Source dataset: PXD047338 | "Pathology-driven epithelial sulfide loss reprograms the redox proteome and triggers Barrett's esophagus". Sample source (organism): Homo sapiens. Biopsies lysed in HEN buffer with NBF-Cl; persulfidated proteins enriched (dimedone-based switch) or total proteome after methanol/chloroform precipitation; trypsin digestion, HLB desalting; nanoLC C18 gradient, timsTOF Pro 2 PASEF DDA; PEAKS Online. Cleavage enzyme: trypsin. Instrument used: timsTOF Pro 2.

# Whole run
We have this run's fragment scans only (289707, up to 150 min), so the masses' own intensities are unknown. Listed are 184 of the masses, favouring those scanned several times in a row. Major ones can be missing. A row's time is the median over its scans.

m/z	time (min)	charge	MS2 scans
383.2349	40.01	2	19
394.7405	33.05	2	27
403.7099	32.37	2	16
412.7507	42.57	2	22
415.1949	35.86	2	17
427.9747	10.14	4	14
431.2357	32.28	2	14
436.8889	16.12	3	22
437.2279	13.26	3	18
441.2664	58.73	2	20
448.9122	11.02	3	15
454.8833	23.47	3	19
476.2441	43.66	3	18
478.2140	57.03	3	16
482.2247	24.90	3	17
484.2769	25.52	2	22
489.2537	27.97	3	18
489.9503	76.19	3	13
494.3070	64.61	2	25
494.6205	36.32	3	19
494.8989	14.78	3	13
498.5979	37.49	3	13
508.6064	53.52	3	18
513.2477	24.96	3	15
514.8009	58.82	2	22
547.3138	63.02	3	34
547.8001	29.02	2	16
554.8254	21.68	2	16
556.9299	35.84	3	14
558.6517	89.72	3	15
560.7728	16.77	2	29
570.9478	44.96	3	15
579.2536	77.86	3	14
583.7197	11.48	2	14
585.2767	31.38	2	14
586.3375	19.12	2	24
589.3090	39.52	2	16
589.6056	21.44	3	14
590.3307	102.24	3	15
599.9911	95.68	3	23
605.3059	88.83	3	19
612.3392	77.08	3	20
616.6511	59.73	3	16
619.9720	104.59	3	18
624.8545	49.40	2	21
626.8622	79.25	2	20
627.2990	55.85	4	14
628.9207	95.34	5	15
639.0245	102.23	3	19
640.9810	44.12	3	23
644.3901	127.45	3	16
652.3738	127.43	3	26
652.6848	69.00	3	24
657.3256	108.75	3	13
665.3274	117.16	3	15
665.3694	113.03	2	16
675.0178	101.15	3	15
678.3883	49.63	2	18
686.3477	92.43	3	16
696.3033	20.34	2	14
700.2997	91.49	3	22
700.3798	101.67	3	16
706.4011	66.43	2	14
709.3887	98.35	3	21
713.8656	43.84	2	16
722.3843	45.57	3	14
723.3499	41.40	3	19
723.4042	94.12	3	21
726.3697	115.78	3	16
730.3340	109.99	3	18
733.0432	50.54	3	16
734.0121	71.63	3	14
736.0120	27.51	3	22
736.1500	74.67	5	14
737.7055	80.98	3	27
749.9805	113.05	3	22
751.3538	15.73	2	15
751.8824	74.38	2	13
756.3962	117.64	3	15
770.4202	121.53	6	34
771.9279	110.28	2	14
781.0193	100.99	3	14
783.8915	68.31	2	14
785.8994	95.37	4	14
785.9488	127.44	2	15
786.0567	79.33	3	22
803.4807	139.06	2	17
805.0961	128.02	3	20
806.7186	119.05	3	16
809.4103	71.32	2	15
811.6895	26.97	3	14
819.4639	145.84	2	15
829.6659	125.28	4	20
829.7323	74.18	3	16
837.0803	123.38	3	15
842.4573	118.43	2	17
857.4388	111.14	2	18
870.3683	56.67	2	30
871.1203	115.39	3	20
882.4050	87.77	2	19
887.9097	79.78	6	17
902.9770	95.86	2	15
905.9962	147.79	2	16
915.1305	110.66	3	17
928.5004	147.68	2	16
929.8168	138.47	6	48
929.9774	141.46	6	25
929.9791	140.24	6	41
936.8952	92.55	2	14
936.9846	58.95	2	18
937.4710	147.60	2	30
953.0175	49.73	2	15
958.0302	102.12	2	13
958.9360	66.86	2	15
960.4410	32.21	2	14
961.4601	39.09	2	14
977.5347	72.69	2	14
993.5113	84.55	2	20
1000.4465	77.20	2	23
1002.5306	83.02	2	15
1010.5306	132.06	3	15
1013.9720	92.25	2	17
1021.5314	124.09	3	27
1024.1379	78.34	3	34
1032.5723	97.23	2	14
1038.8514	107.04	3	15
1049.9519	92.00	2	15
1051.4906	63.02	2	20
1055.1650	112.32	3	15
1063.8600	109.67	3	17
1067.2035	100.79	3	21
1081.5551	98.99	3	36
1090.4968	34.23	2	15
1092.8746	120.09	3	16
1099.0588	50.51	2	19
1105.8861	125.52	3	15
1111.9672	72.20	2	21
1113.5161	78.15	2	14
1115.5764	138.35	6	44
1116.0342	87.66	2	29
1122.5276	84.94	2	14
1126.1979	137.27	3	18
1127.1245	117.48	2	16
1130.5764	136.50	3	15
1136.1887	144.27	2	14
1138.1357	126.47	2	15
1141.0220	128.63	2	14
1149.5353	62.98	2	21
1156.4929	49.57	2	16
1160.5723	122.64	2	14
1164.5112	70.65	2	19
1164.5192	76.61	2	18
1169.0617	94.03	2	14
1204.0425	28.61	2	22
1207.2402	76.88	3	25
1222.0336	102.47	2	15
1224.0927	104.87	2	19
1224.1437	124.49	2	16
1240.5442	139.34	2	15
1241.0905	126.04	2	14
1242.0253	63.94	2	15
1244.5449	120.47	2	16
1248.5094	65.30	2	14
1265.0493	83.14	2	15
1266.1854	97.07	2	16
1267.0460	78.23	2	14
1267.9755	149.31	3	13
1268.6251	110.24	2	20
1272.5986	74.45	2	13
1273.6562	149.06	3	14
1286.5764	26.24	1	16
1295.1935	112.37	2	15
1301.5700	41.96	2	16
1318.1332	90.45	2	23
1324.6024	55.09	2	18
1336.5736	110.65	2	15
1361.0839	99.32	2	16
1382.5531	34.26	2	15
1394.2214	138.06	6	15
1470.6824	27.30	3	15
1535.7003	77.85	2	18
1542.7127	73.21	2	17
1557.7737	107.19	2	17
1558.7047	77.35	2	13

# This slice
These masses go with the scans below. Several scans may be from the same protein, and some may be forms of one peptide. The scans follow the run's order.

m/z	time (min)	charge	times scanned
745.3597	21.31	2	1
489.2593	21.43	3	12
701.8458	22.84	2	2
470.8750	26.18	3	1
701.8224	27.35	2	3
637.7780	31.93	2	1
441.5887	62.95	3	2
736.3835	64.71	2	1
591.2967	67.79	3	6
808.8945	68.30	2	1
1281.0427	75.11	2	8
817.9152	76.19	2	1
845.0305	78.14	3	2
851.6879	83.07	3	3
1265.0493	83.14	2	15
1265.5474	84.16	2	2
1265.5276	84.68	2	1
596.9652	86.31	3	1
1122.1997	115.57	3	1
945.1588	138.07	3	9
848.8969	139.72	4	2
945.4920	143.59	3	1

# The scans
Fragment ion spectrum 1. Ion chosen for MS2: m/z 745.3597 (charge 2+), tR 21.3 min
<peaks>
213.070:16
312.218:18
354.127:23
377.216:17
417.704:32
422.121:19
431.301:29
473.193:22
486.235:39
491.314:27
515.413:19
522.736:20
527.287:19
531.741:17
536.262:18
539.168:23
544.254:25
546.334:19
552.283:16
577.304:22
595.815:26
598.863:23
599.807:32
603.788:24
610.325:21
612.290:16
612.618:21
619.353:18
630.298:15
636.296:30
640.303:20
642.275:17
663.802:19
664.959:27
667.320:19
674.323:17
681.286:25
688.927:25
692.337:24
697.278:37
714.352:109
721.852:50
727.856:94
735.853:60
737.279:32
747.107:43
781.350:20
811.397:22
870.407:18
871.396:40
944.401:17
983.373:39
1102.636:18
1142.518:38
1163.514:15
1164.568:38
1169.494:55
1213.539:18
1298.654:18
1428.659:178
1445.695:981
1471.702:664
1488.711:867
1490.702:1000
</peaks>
Peak labels: no assignments
Best hit: no peptide assigned

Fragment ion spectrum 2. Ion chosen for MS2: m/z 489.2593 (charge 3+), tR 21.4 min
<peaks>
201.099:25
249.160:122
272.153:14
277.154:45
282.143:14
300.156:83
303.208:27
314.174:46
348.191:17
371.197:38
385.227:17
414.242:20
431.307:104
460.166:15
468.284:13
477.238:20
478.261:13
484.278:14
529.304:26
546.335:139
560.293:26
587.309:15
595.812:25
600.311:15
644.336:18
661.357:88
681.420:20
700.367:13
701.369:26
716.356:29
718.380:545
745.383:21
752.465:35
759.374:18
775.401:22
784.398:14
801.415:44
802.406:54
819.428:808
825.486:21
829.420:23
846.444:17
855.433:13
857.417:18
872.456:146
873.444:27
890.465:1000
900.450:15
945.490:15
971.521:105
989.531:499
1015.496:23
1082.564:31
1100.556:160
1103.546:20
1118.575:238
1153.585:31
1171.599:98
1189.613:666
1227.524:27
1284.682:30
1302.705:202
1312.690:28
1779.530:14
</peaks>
Peak labels: {"y2 +KR": 303.208, "y3 +K": 431.307, "y4 +D": 546.335, "y5 +D": 661.357, "y6 +G": 718.380, "y7 +T": 819.428, "y8 +A": 890.465, "y9 +V": 989.531, "y10 +E": 1118.575, "y11 +A": 1189.613, "y12 +L": 1302.705, "b2 +YL": 277.154, "b3 +A": 348.191, "b4 +E": 477.238, "y4-NH3": 529.304, "y5-NH3": 644.336, "y6-H2O": 700.367, "y7-H2O": 801.415, "y7-NH3": 802.406, "y8-H2O": 872.456, "y8-NH3": 873.444, "y9-H2O": 971.521, "y10-H2O": 1100.556, "y11-H2O": 1171.599, "y12-H2O": 1284.682, "a2": 249.160, "internal AEV-H2O": 282.143, "internal AEV": 300.156}
Best hit: YLAEVATGDDKKR (confidence 99%)

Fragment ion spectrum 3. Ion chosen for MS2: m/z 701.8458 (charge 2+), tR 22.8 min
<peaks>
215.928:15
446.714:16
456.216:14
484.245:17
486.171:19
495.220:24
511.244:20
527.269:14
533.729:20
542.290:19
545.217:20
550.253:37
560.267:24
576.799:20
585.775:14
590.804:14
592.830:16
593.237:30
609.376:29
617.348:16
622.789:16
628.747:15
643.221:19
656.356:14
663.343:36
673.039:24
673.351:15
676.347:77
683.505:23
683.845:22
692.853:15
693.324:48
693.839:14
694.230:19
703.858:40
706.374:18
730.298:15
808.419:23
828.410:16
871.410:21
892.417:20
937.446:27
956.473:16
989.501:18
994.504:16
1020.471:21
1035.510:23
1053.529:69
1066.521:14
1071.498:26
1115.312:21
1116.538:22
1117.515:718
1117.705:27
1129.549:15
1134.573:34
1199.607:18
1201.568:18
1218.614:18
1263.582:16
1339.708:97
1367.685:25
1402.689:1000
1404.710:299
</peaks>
Peak labels: {"y5": 676.347, "y7 +TD": 892.417, "y7²⁺": 446.714, "y8 +Q": 1020.471, "y9 +P": 1117.515, "y8-CH4SO": 956.473, "y9-CH4SO": 1053.529, "y9-H2O²⁺": 550.253, "parent-H2O²⁺": 692.853, "parent": 1402.689}
Best hit: VSVPQTDM[Oxidation]RPEK (confidence 90%)

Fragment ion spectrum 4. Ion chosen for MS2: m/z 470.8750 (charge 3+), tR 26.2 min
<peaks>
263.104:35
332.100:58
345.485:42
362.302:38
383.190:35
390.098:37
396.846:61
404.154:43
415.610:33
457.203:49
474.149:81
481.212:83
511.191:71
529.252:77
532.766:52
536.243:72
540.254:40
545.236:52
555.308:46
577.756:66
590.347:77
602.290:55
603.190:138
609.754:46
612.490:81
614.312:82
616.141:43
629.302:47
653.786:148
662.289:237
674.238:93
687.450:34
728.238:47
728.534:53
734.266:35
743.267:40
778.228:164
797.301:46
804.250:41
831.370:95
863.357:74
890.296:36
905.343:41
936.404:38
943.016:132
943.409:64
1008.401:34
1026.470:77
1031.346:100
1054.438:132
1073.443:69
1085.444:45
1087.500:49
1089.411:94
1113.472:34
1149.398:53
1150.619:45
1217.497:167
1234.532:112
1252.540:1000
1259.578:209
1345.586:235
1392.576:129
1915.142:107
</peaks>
Peak labels: {"y5": 590.347, "y8²⁺ +E[Cation:Al]AM[Oxidation]": 481.212, "y9²⁺ +Q": 545.236, "y10 +Y": 1252.540, "y11²⁺ +A": 662.289, "b5": 603.190, "b6 +A": 674.238, "y8-H2O": 943.409, "y9-H2O²⁺": 536.243, "y10-H2O": 1234.532, "y11-CH4SO": 1259.578, "y11-NH3²⁺": 653.786, "b7-NH3": 804.250, "b9-H2O": 1031.346}
Best hit: SAYQEAM[Oxidation]DISKK and an aluminium ion in place of three protons (+23.958 Da), position not fixed by the fragments (confidence 90%)

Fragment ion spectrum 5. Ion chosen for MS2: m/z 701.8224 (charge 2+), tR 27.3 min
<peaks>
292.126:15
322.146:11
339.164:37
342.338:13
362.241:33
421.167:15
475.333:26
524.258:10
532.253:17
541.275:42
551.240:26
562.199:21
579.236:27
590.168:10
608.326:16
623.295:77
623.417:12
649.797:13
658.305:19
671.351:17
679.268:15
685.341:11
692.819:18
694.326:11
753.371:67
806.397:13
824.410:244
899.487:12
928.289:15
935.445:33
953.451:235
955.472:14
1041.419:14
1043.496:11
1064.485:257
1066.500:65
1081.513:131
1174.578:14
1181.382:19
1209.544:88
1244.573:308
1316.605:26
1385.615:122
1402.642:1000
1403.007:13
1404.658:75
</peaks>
Peak labels: {"y3 +SKK": 362.241, "y4 +I": 475.333, "y6 +M[Dioxidation]D": 753.371, "y7 +A": 824.410, "y8 +E": 953.451, "y9 +Q": 1081.513, "y10 +Y": 1244.573, "y11²⁺ +A": 658.305, "b3 +SAY": 322.146, "b5 +QE": 579.236, "b9": 1041.419, "y7-H2O": 806.397, "y8-H2O": 935.445, "y9-NH3": 1064.485, "y9-H2O²⁺": 532.253, "y11-NH3²⁺": 649.797, "b5-NH3": 562.199, "a5": 551.240, "parent-H2O²⁺": 692.819, "parent": 1402.642, "internal YQ": 292.126, "internal YQE": 421.167}
Best hit: SAYQEAM[Dioxidation]DISKK (confidence 85%)

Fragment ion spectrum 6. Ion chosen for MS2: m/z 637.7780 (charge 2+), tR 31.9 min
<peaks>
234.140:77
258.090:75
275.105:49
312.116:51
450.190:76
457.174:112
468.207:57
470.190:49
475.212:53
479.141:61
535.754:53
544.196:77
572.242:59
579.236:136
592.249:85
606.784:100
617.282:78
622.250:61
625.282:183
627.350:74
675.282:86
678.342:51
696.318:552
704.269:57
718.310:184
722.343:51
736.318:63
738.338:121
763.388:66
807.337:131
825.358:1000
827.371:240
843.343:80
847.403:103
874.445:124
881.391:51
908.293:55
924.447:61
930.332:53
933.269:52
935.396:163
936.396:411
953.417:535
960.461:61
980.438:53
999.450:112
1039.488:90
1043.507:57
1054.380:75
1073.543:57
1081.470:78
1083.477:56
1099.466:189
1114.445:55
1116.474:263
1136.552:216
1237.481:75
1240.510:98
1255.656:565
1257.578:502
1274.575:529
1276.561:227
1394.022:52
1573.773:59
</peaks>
Compared with scan 5, the neutral mass is about 128.09 Da lighter. The peaks in common include that scan's b5. Moved by the same mass: scan 5's y6 to 625.282 (y5 here), y7 to 696.318 (y6 here), y8 to 825.358 (y7 here), y9 to 953.417 (y8 here), y10 to 1116.474 (y9 here).
Peak labels: {"y2 +SK": 234.140, "y5 +M[Dioxidation]DI": 625.282, "y6 +A": 696.318, "y7 +E": 825.358, "y8 +Q": 953.417, "y9 +Y": 1116.474, "b4": 450.190, "b5 +E": 579.236, "y8-NH3": 936.396, "y8-H2O²⁺": 468.207, "internal EAM[Dioxidation]D": 479.141}
Best hit: SAYQEAM[Dioxidation]DISK (confidence 85%)

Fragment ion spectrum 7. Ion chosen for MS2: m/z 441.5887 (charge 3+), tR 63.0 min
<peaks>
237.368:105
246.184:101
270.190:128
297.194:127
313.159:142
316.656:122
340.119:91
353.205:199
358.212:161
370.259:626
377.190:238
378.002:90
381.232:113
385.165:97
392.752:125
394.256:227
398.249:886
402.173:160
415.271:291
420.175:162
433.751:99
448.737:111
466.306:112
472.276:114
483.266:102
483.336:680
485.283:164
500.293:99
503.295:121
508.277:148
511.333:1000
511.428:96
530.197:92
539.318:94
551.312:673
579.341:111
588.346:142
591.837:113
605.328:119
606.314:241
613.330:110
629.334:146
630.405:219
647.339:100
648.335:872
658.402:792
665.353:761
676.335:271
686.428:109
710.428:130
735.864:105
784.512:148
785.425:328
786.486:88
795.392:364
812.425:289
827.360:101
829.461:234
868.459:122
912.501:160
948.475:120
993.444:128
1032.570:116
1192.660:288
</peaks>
Peak labels: {"y2 +VK": 246.184, "y5 +GTF": 551.312, "y6 +N": 665.353, "y7 +F": 812.425, "y10²⁺ +RQI": 605.328, "b2 +LR": 270.190, "b3 +Q": 398.249, "b4 +I": 511.333, "b5 +F": 658.402, "b7 +NG": 829.461, "y6-H2O": 647.339, "y6-NH3": 648.335, "y7-NH3": 795.392, "y10-NH3": 1192.660, "b8-H2O": 912.501, "a3": 370.259, "a4": 483.336, "a5": 630.405}
Best hit: LRQIFNGTFVK (confidence 99%)

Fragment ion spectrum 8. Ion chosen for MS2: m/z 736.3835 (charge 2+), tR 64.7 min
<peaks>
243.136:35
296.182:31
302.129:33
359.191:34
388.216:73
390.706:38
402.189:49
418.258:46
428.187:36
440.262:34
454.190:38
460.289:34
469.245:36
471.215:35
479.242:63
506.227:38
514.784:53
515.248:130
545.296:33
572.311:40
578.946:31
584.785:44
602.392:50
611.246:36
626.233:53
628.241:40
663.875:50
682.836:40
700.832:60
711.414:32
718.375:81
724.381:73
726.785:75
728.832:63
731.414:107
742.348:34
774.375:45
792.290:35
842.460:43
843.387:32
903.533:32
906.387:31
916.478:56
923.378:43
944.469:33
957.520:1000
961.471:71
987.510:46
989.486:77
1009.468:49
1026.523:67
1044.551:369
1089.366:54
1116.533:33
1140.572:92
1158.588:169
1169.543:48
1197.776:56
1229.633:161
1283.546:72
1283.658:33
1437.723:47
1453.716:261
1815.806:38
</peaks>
Peak labels: {"y4": 418.258, "y6 +AI": 602.392, "y9 +PEE": 957.520, "y10 +S": 1044.551, "y11 +N": 1158.588, "y12 +A": 1229.633, "b2 +EI": 243.136, "b5 +ANS": 515.248, "y8-H2O": 842.460, "y11-H2O": 1140.572}
Best hit: EIANSPEEAISLAK (confidence 90%)

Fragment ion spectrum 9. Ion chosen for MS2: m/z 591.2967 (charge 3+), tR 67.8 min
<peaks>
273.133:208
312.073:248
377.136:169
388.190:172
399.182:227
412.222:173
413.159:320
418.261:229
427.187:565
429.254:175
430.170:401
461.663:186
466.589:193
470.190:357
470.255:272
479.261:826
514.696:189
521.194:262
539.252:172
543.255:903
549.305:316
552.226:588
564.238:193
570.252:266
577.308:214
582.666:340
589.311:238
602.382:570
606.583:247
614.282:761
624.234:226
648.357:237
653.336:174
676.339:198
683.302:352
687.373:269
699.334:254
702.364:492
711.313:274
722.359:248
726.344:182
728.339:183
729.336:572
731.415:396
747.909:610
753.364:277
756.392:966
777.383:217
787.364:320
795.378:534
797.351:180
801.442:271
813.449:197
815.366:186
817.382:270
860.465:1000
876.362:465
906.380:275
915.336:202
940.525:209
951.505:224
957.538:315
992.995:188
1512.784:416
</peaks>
Relative to scan 8, this peptide measures about 300.12 Da heavier. Recurring here: scan 8's y4, y6 and y9. Moved by the same mass: that scan's b2 to 543.255 (b4 here), b5 to 815.366 (b7 here).
Peak labels: {"y4": 418.261, "y6 +AI": 602.382, "y7 +E": 731.415, "y8 +E": 860.465, "y9 +P": 957.538, "y9²⁺": 479.261, "b3 +HYE": 430.170, "b4 +I": 543.255, "b5 +A": 614.282, "b6 +N": 728.339, "b7 +S": 815.366, "y9-H2O²⁺": 470.255, "b6-NH3": 711.313, "b7-H2O": 797.351, "b7-H2O²⁺": 399.182, "a2": 273.133, "a7": 787.364}
Best hit: HYEIANSPEEAISLAK (confidence 99%)

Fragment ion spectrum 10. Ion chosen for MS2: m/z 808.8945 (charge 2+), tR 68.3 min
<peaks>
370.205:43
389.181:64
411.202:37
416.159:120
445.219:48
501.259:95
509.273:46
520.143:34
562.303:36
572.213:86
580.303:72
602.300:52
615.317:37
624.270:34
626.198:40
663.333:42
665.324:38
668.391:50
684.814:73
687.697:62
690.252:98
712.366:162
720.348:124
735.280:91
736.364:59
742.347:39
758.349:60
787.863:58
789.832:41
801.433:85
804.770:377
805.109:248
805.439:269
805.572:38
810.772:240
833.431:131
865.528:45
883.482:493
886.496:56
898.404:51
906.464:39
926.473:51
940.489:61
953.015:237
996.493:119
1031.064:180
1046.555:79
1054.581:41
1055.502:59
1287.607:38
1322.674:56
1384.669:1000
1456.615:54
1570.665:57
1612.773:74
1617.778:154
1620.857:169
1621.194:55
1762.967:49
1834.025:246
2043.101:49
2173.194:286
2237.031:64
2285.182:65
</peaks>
Peak labels: no assignments
Best hit: no reliable match

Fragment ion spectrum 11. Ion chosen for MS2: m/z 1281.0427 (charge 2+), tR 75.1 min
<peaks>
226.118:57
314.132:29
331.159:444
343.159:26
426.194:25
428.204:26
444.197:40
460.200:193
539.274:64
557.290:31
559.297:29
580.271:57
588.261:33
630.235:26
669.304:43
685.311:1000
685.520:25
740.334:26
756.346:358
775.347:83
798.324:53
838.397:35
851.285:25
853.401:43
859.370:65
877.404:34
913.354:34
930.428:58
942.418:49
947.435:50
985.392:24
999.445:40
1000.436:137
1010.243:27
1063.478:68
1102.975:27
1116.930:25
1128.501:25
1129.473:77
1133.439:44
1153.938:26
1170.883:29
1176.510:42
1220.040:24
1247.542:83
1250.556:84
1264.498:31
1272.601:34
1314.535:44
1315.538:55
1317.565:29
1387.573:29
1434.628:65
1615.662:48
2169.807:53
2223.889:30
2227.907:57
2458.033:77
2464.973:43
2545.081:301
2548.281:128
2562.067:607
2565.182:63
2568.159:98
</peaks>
Peak labels: {"y3 +PQS": 331.159, "y4 +E": 460.200, "y5 +Q": 588.261, "y6 +P": 685.311, "y7 +A": 756.346, "y9 +GE": 942.418, "y13": 1314.535, "b3 +DNL": 343.159, "b5 +TL": 557.290, "b8 +W[Dioxidation]TA": 947.435, "b10 +DN": 1176.510, "b11 +A": 1247.542, "y3-NH3": 314.132, "b4-H2O": 426.194, "b5-H2O": 539.274, "b7-NH3": 859.370, "internal PQ": 226.118, "internal PQEPQ": 580.271, "y13 M+1": 1315.538}
Best hit: DNLTLW[Dioxidation]TADNAGEEGGEAPQEPQS (confidence 90%)

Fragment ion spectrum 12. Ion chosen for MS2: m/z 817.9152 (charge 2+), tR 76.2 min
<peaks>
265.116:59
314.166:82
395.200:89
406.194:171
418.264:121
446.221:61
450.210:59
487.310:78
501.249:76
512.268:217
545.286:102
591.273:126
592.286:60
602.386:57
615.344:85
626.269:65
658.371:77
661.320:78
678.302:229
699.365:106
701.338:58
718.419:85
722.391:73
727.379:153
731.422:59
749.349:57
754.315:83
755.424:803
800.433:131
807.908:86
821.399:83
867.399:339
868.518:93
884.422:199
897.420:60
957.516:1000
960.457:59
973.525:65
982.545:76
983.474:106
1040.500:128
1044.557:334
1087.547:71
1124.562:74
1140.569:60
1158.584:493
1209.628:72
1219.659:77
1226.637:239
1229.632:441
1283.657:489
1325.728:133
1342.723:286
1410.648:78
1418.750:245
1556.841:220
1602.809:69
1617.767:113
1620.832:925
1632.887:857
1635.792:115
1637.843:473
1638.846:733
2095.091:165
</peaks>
Against scan 9, the neutral mass is about 137.05 Da lighter. Recurring here: that scan's y4, y6, y7 and y9. Shifted by that mass: that scan's b4 to 406.194 (b3 here), b6 to 591.273 (b5 here), b7 to 678.302 (b6 here).
Peak labels: {"y4": 418.264, "y6 +AI": 602.386, "y7 +E": 731.422, "y9 +PE": 957.516, "y10 +S": 1044.557, "y11 +N": 1158.584, "y12 +A": 1229.632, "y13 +I": 1342.723, "b3 +YEI": 406.194, "b5 +AN": 591.273, "b6 +S": 678.302, "y11-H2O": 1140.569, "y14-H2O²⁺": 727.379, "a2": 265.116, "internal EIA": 314.166}
Best hit: YEIANSPEEAISLAK (confidence 99%)

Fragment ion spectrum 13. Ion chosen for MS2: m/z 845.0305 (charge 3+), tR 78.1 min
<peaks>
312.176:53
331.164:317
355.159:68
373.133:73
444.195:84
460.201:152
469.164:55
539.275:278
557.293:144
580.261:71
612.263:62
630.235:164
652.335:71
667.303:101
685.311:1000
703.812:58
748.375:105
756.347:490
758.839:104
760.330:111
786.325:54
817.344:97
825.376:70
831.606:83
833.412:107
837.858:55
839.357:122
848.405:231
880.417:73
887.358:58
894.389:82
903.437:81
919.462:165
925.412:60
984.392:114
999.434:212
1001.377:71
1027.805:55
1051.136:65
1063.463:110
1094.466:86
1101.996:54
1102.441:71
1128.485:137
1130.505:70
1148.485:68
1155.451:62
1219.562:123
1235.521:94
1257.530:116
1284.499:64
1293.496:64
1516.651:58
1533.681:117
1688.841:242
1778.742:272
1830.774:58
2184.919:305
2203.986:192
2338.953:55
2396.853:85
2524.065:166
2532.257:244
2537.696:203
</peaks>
Peak labels: {"y3 +PQS": 331.164, "y4 +E": 460.201, "y6 +PQ": 685.311, "y7 +A": 756.347, "y10 +GGE": 999.434, "y11 +E": 1128.485, "y12 +E": 1257.530, "b5": 557.293, "b7 +W[Trp->Kynurenin]T": 848.405, "b8 +A": 919.462, "b11 +DNA": 1219.562, "y6-H2O": 667.303, "b5-H2O": 539.275, "b10-H2O": 1130.505, "b14-H2O": 1516.651, "b18-H2O": 1830.774, "b21-H2O": 2184.919, "parent-NH3³⁺": 839.357, "internal PQE": 355.159, "internal GEEG": 373.133}
Best hit: DNLTLW[Trp->Kynurenin]TADNAGEEGGEAPQEPQS (confidence 40%)

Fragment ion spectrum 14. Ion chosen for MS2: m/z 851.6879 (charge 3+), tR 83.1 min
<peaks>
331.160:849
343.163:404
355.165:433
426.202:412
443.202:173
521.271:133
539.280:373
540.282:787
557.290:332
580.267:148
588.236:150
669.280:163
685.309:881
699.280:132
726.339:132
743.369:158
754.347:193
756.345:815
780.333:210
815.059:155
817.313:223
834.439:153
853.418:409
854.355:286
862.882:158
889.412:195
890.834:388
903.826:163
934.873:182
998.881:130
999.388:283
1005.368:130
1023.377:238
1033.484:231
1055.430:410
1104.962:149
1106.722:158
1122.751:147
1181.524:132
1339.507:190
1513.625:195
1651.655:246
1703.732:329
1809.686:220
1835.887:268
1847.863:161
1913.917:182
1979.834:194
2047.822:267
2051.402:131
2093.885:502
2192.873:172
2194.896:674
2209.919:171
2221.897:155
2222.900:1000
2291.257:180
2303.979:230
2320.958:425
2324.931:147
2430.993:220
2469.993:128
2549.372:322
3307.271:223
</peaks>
Peak labels: {"y3 +PQS": 331.160, "y6 +PQE": 685.309, "y7 +A": 756.345, "y10 +GGE[Cation:Al]": 1023.377, "b3 +DNL": 343.163, "b5 +TL": 557.290, "b6 +W": 743.369, "b20": 2093.885, "b21 +E": 2222.900, "y10-H2O": 1005.368, "y21-H2O": 2192.873, "b4-H2O": 426.202, "b5-H2O": 539.280, "b6-NH3": 726.339, "b14-NH3": 1513.625, "b23-NH3": 2430.993, "a21": 2194.896, "internal PQEPQ": 580.267}
Best hit: DNLTLWTADNAGEEGGEAPQEPQS plus an aluminium ion in place of three protons (+23.958 Da), site not determined (confidence 40%)

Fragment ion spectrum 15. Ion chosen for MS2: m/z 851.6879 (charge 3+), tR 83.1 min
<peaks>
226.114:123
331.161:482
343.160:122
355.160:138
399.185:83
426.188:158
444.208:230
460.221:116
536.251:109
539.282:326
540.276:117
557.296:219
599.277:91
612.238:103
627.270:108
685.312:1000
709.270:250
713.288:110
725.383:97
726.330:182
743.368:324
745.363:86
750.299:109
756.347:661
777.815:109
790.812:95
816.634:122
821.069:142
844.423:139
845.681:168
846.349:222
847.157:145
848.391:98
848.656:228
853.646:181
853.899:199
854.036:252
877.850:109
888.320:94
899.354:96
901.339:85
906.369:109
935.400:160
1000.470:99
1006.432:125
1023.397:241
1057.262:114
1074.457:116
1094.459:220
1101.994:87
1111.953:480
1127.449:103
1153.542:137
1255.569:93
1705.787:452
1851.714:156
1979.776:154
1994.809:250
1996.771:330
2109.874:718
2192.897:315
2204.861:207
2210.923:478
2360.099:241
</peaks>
Peak labels: {"y3 +PQS": 331.161, "y6 +PQE": 685.312, "y7 +A": 756.347, "y19": 1996.771, "y20 +L": 2109.874, "y21 +T": 2210.923, "b3 +DNL": 343.160, "b4 +T": 444.208, "b5 +L": 557.296, "b6 +W": 743.368, "b7 +T": 844.423, "y19-NH3": 1979.776, "y21-H2O": 2192.897, "b5-H2O": 539.282, "b5-NH3": 540.276, "b18-NH3": 1851.714, "b21-H2O": 2204.861, "parent-H2O³⁺": 845.681, "internal PQE": 355.160}
Best hit: DNLTLWTADNAGEEGGEAPQEPQS plus an aluminium ion in place of three protons (+23.958 Da), site not determined (confidence 40%)

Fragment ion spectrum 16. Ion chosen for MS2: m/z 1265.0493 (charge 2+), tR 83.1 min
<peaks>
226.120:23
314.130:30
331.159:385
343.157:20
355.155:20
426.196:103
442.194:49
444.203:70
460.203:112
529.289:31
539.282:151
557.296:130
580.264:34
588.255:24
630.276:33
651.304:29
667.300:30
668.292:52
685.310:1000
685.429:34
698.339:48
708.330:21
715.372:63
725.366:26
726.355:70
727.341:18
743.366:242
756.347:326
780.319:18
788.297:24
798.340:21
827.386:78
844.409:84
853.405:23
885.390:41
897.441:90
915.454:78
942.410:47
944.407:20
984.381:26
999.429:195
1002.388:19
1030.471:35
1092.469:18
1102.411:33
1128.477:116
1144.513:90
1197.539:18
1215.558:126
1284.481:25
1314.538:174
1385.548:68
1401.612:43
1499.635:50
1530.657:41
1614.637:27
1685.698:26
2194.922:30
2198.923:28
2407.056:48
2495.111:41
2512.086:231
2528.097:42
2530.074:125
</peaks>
Compared with scan 11, this peptide measures about 31.99 Da lighter. The peaks in common include that scan's b5, y3, y4, y5, y6, y7, y9 and y13. Shifted by that mass: scan 11's b8 to 915.454, b10 to 1144.513, b11 to 1215.558.
Peak labels: {"y3 +PQS": 331.159, "y4 +E": 460.203, "y5 +Q": 588.255, "y6 +P": 685.310, "y7 +A": 756.347, "y8 +E": 885.390, "y9 +G": 942.410, "y10 +G": 999.429, "y11 +E": 1128.477, "y13 +GE": 1314.538, "y14 +A": 1385.548, "y15 +N": 1499.635, "y16 +D": 1614.637, "y17 +A": 1685.698, "b3 +DNL": 343.157, "b4 +T": 444.203, "b5 +L": 557.296, "b6 +W": 743.366, "b7 +T": 844.409, "b8 +A": 915.454, "b9 +D": 1030.471, "b10 +N": 1144.513, "b11 +A": 1215.558, "b13 +GE": 1401.612, "b14 +E": 1530.657, "b21": 2198.923, "y3-NH3": 314.130, "y4-H2O": 442.194, "y6-H2O": 667.300, "y6-NH3": 668.292, "b4-H2O": 426.196, "b5-H2O": 539.282, "b6-H2O": 725.366, "b6-NH3": 726.355, "b7-NH3": 827.386, "b8-H2O": 897.441, "b11-H2O": 1197.539, "b23-NH3": 2407.056, "a6": 715.372, "internal PQEPQ": 580.264}
Best hit: DNLTLWTADNAGEEGGEAPQEPQS (confidence 99%)

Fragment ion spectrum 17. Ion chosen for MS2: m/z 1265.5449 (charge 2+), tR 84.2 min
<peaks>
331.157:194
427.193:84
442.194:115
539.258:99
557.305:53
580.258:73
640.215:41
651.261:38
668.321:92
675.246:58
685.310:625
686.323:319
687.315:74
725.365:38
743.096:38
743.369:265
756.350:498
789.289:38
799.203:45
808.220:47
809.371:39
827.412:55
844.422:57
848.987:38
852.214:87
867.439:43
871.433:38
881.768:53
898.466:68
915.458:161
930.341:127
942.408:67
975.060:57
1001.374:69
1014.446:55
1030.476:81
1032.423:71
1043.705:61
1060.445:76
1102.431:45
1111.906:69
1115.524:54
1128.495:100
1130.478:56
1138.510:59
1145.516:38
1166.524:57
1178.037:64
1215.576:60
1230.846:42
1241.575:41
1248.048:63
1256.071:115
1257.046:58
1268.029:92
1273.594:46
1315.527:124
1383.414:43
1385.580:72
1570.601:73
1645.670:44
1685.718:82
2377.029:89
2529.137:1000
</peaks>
Peak labels: {"y3 +PQS": 331.157, "y6 +PQE": 685.310, "y7 +A": 756.350, "y9 +GE": 942.408, "y11 +EG": 1128.495, "y14 +AGE": 1385.580, "y17 +ADN": 1685.718, "b6": 743.369, "b7 +T": 844.422, "b8 +A": 915.458, "b9 +D": 1030.476, "b11 +NA": 1215.576, "y4-H2O": 442.194, "b6-H2O": 725.365, "parent-H2O²⁺": 1256.071}
Best hit: DNLTLWTADNAGEEGGEAPQEPQS selected as M+1 (confidence 35%); or DNLTLWTADN[Deamidated]AGEEGGEAPQEPQS (confidence 25%)
The 1 Da shift has two readings: isotope or deamidation.

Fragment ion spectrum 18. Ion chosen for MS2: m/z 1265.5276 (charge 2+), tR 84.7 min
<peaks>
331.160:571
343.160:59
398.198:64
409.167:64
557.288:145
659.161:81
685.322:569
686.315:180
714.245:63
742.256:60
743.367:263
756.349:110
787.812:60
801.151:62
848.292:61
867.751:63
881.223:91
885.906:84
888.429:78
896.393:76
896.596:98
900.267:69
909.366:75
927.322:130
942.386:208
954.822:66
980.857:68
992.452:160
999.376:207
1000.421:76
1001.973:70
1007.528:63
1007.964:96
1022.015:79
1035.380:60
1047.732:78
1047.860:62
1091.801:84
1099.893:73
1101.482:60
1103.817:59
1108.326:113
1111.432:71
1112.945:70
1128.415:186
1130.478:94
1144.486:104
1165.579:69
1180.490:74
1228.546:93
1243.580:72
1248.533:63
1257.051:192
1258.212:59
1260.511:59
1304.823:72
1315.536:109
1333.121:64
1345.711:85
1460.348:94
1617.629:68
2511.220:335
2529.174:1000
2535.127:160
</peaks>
Peak labels: {"y3 +PQS": 331.160, "y7": 756.349, "b3 +DNL": 343.160, "b5 +TL": 557.288, "b6 +W": 743.367}
Best hit: DNLTLWTADN[Deamidated]AGEEGGEAPQEPQS (confidence 20%); or DNLTLWTADNAGEEGGEAPQEPQS selected as M+1 (confidence 5%)

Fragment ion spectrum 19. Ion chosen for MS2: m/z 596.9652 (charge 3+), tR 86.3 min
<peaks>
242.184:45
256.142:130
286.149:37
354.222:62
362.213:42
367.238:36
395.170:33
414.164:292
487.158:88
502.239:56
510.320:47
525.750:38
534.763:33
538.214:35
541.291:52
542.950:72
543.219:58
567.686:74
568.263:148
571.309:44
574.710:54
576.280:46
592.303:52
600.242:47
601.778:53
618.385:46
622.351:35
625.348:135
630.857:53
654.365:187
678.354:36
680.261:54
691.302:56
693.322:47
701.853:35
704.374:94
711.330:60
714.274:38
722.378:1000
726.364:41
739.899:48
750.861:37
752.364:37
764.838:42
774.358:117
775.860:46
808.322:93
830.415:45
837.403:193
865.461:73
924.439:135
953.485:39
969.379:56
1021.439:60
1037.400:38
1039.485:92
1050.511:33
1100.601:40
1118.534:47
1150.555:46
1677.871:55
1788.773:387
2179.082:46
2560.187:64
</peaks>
Peak labels: {"y6": 722.378, "y7 +D": 837.403, "y8 +S": 924.439, "y10²⁺ +PN": 568.263, "y13²⁺ +EPW": 774.358, "b2 +LK": 242.184, "b5 +EPW": 654.365, "b7 +PN": 865.461, "y6-H2O": 704.374, "y9-NH3": 1021.439, "y10-NH3": 1118.534, "b9-NH3²⁺": 525.750, "internal PPFSF": 576.280}
Best hit: LKEPWPNSDPPFSFK (confidence 90%)

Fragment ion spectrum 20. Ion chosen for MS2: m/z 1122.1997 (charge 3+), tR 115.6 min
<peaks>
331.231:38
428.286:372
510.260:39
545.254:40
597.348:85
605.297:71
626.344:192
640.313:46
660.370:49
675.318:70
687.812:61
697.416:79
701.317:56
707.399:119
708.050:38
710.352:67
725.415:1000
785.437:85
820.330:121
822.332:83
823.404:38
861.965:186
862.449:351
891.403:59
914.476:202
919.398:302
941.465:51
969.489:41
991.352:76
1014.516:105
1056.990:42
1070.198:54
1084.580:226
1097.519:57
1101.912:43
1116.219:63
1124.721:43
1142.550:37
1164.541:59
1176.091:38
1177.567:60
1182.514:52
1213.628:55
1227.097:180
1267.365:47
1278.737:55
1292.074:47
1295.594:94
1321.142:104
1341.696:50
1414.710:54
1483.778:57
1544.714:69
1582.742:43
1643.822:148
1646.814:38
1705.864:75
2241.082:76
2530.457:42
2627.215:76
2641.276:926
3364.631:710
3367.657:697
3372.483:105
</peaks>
Peak labels: no assignments
Best hit: no confident match
Some peaks fit a peptide that may have been co-isolated: IQDVGLVPM[Oxidation]GGVM[Oxidation]SGAVPAAAAQEAVEEDIPIAK, 3+, precursor 1122.56. Ions: y4 428.286, b7 725.415, y7 785.437, y11 1213.628, y12 1341.696, b17 1643.822, y27 2641.276

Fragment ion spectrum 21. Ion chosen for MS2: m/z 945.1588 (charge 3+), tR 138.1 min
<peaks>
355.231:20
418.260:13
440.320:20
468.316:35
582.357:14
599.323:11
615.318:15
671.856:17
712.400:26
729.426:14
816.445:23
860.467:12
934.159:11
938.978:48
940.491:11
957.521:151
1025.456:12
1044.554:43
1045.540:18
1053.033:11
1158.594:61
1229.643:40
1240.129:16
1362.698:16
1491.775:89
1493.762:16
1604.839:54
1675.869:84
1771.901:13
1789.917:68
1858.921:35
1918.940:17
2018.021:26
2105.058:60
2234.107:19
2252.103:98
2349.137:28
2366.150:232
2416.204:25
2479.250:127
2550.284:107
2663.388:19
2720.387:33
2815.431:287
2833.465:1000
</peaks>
Against scan 9, the neutral mass is about 1061.59 Da heavier. Shared peaks include that scan's y4, y8 and y9. Shifted by that mass: that scan's b3 to 1491.775 (b13 here), b4 to 1604.839 (b14 here), b5 to 1675.869 (b15 here), b6 to 1789.917 (b16 here).
Peak labels: {"y4": 418.260, "y8": 860.467, "y9 +P": 957.521, "y10 +S": 1044.554, "y11 +N": 1158.594, "y12 +A": 1229.643, "y12²⁺": 615.318, "y13²⁺ +I": 671.856, "y16 +HYE": 1771.901, "y17 +F": 1918.940, "y18 +V": 2018.021, "y19 +S": 2105.058, "y19²⁺": 1053.033, "y20 +F": 2252.103, "y21 +N": 2366.150, "y22 +L": 2479.250, "y22²⁺": 1240.129, "y23 +A": 2550.284, "y24 +L": 2663.388, "y25 +G": 2720.387, "b4": 355.231, "b5 +L": 468.316, "b6 +N": 582.357, "b7 +F": 729.426, "b8 +S": 816.445, "b12": 1362.698, "b13 +E": 1491.775, "b14 +I": 1604.839, "b15 +A": 1675.869, "b16 +N": 1789.917, "b17²⁺ +S": 938.978, "b22": 2416.204, "y9-NH3": 940.491, "y20-H2O": 2234.107, "y21-NH3": 2349.137, "b7-NH3": 712.400, "b17-H2O": 1858.921, "a5": 440.320, "parent": 2833.465}
Best hit: LGLALNFSVFHYEIANSPEEAISLAK (confidence 99%)

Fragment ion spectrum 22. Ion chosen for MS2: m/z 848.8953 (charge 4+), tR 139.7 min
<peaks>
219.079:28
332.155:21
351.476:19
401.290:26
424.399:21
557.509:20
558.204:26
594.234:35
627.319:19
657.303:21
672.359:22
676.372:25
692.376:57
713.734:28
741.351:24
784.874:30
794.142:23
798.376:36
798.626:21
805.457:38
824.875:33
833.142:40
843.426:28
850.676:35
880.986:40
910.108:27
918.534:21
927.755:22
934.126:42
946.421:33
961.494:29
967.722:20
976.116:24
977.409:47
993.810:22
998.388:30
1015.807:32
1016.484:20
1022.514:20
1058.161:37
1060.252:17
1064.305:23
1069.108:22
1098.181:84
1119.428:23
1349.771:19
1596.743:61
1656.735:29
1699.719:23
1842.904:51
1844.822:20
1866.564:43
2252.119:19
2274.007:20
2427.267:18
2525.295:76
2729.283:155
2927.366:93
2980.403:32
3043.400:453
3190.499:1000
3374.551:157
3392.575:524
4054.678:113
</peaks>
Peak labels: {"y3 +LLR": 401.290, "y5 +M[Dioxidation]Q": 692.376, "y6 +I": 805.457, "y7 +L": 918.534, "y11": 1349.771, "y17²⁺": 1022.514, "y23³⁺": 910.108, "y26 +DEA": 3043.400, "y27 +F": 3190.499, "y27⁴⁺": 798.376, "b5": 594.234, "b9": 998.388, "b3-H2O": 332.155, "parent": 3392.575, "internal AM[Oxidation]": 219.079, "y27⁴⁺ M+1": 798.626}
Best hit: TTFDEAM[Oxidation]ADLHTLSEDSYKDSTLIM[Dioxidation]QLLR (confidence 40%)

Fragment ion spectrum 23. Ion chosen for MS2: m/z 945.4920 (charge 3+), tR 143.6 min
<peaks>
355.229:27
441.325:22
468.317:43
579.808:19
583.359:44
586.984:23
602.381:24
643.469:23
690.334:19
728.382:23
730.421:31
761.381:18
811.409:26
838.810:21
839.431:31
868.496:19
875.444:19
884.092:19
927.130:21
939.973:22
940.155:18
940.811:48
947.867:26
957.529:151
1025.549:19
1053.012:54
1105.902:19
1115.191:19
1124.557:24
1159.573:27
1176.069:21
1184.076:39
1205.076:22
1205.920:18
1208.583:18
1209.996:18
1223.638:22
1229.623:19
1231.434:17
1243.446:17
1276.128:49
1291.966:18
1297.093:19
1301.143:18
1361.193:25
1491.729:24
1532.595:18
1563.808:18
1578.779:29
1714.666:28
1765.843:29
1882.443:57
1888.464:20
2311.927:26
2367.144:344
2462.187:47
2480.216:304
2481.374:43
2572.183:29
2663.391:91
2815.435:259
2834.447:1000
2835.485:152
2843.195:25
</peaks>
Relative to scan 21, the neutral mass is about 1.00 Da heavier. The peaks in common include scan 21's b4, b5, y9, y12 and y19²⁺. Moved by the same mass: scan 21's b7 to 730.421, y21 to 2367.144, y22 to 2480.216.
Peak labels: {"y6": 602.381, "y9 +PEE": 957.529, "y11²⁺ +NS": 579.808, "y12 +A": 1229.623, "y19²⁺": 1053.012, "y21 +N[Deamidated]F": 2367.144, "y21²⁺": 1184.076, "y22 +L": 2480.216, "y23²⁺ +A": 1276.128, "y25²⁺ +GL": 1361.193, "b4": 355.229, "b5 +L": 468.317, "b7 +N[Deamidated]F": 730.421, "y22-H2O": 2462.187, "parent": 2834.447}
Best hit: LGLALN[Deamidated]FSVFHYEIANSPEEAISLAK (confidence 85%)

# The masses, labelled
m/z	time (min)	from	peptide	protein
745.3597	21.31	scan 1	unknown	-
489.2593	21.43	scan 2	YLAEVATGDDKKR	SFN
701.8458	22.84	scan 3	VSVPQTDM[Oxidation]RPEK	ITGB4
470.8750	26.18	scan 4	SAYQEAM[Oxidation]DISKK, carrying an aluminium ion in place of three protons (+23.958 Da) at an undetermined site	SFN
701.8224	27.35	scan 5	SAYQEAM[Dioxidation]DISKK	SFN
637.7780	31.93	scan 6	SAYQEAM[Dioxidation]DISK	SFN
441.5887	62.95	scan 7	LRQIFNGTFVK	RPL7
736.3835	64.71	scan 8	EIANSPEEAISLAK	SFN
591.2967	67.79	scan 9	HYEIANSPEEAISLAK	SFN
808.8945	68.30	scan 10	unknown	-
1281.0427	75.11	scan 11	DNLTLW[Dioxidation]TADNAGEEGGEAPQEPQS	SFN
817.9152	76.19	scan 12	YEIANSPEEAISLAK	SFN
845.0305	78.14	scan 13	DNLTLW[Trp->Kynurenin]TADNAGEEGGEAPQEPQS (only a guess)	SFN, if the peptide is right
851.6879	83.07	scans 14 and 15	DNLTLWTADNAGEEGGEAPQEPQS with an aluminium ion in place of three protons (+23.958 Da) (unlocalised) (only a guess)	SFN, if the peptide is right
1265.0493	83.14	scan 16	DNLTLWTADNAGEEGGEAPQEPQS	SFN
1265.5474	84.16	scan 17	DNLTLWTADNAGEEGGEAPQEPQS selected as M+1 (only a guess)	SFN, if the peptide is right
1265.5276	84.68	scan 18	DNLTLWTADN[Deamidated]AGEEGGEAPQEPQS (only a guess)	SFN, if the peptide is right
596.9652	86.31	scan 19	LKEPWPNSDPPFSFK	ITGB4
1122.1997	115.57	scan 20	unknown	-
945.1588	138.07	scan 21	LGLALNFSVFHYEIANSPEEAISLAK	SFN
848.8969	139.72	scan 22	TTFDEAM[Oxidation]ADLHTLSEDSYKDSTLIM[Dioxidation]QLLR (only a guess)	SFN, if the peptide is right
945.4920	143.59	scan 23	LGLALN[Deamidated]FSVFHYEIANSPEEAISLAK	SFN

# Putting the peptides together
- Scans 2, 4, 5, 6, 8, 9, 11, 12, 16, 21 and 23: 8 peptides of 14-3-3 protein sigma (SFN, P31947). These scans cover residues 130-142, 149-160, 170-195 and 225-248 of its 248 residues. Scans 13, 14, 15, 17, 18 and 22 may belong here too.
- Scans 3 and 19: 2 peptides of Integrin beta-4 (ITGB4, P16144). These scans cover residues 178-204 of its 1822 residues.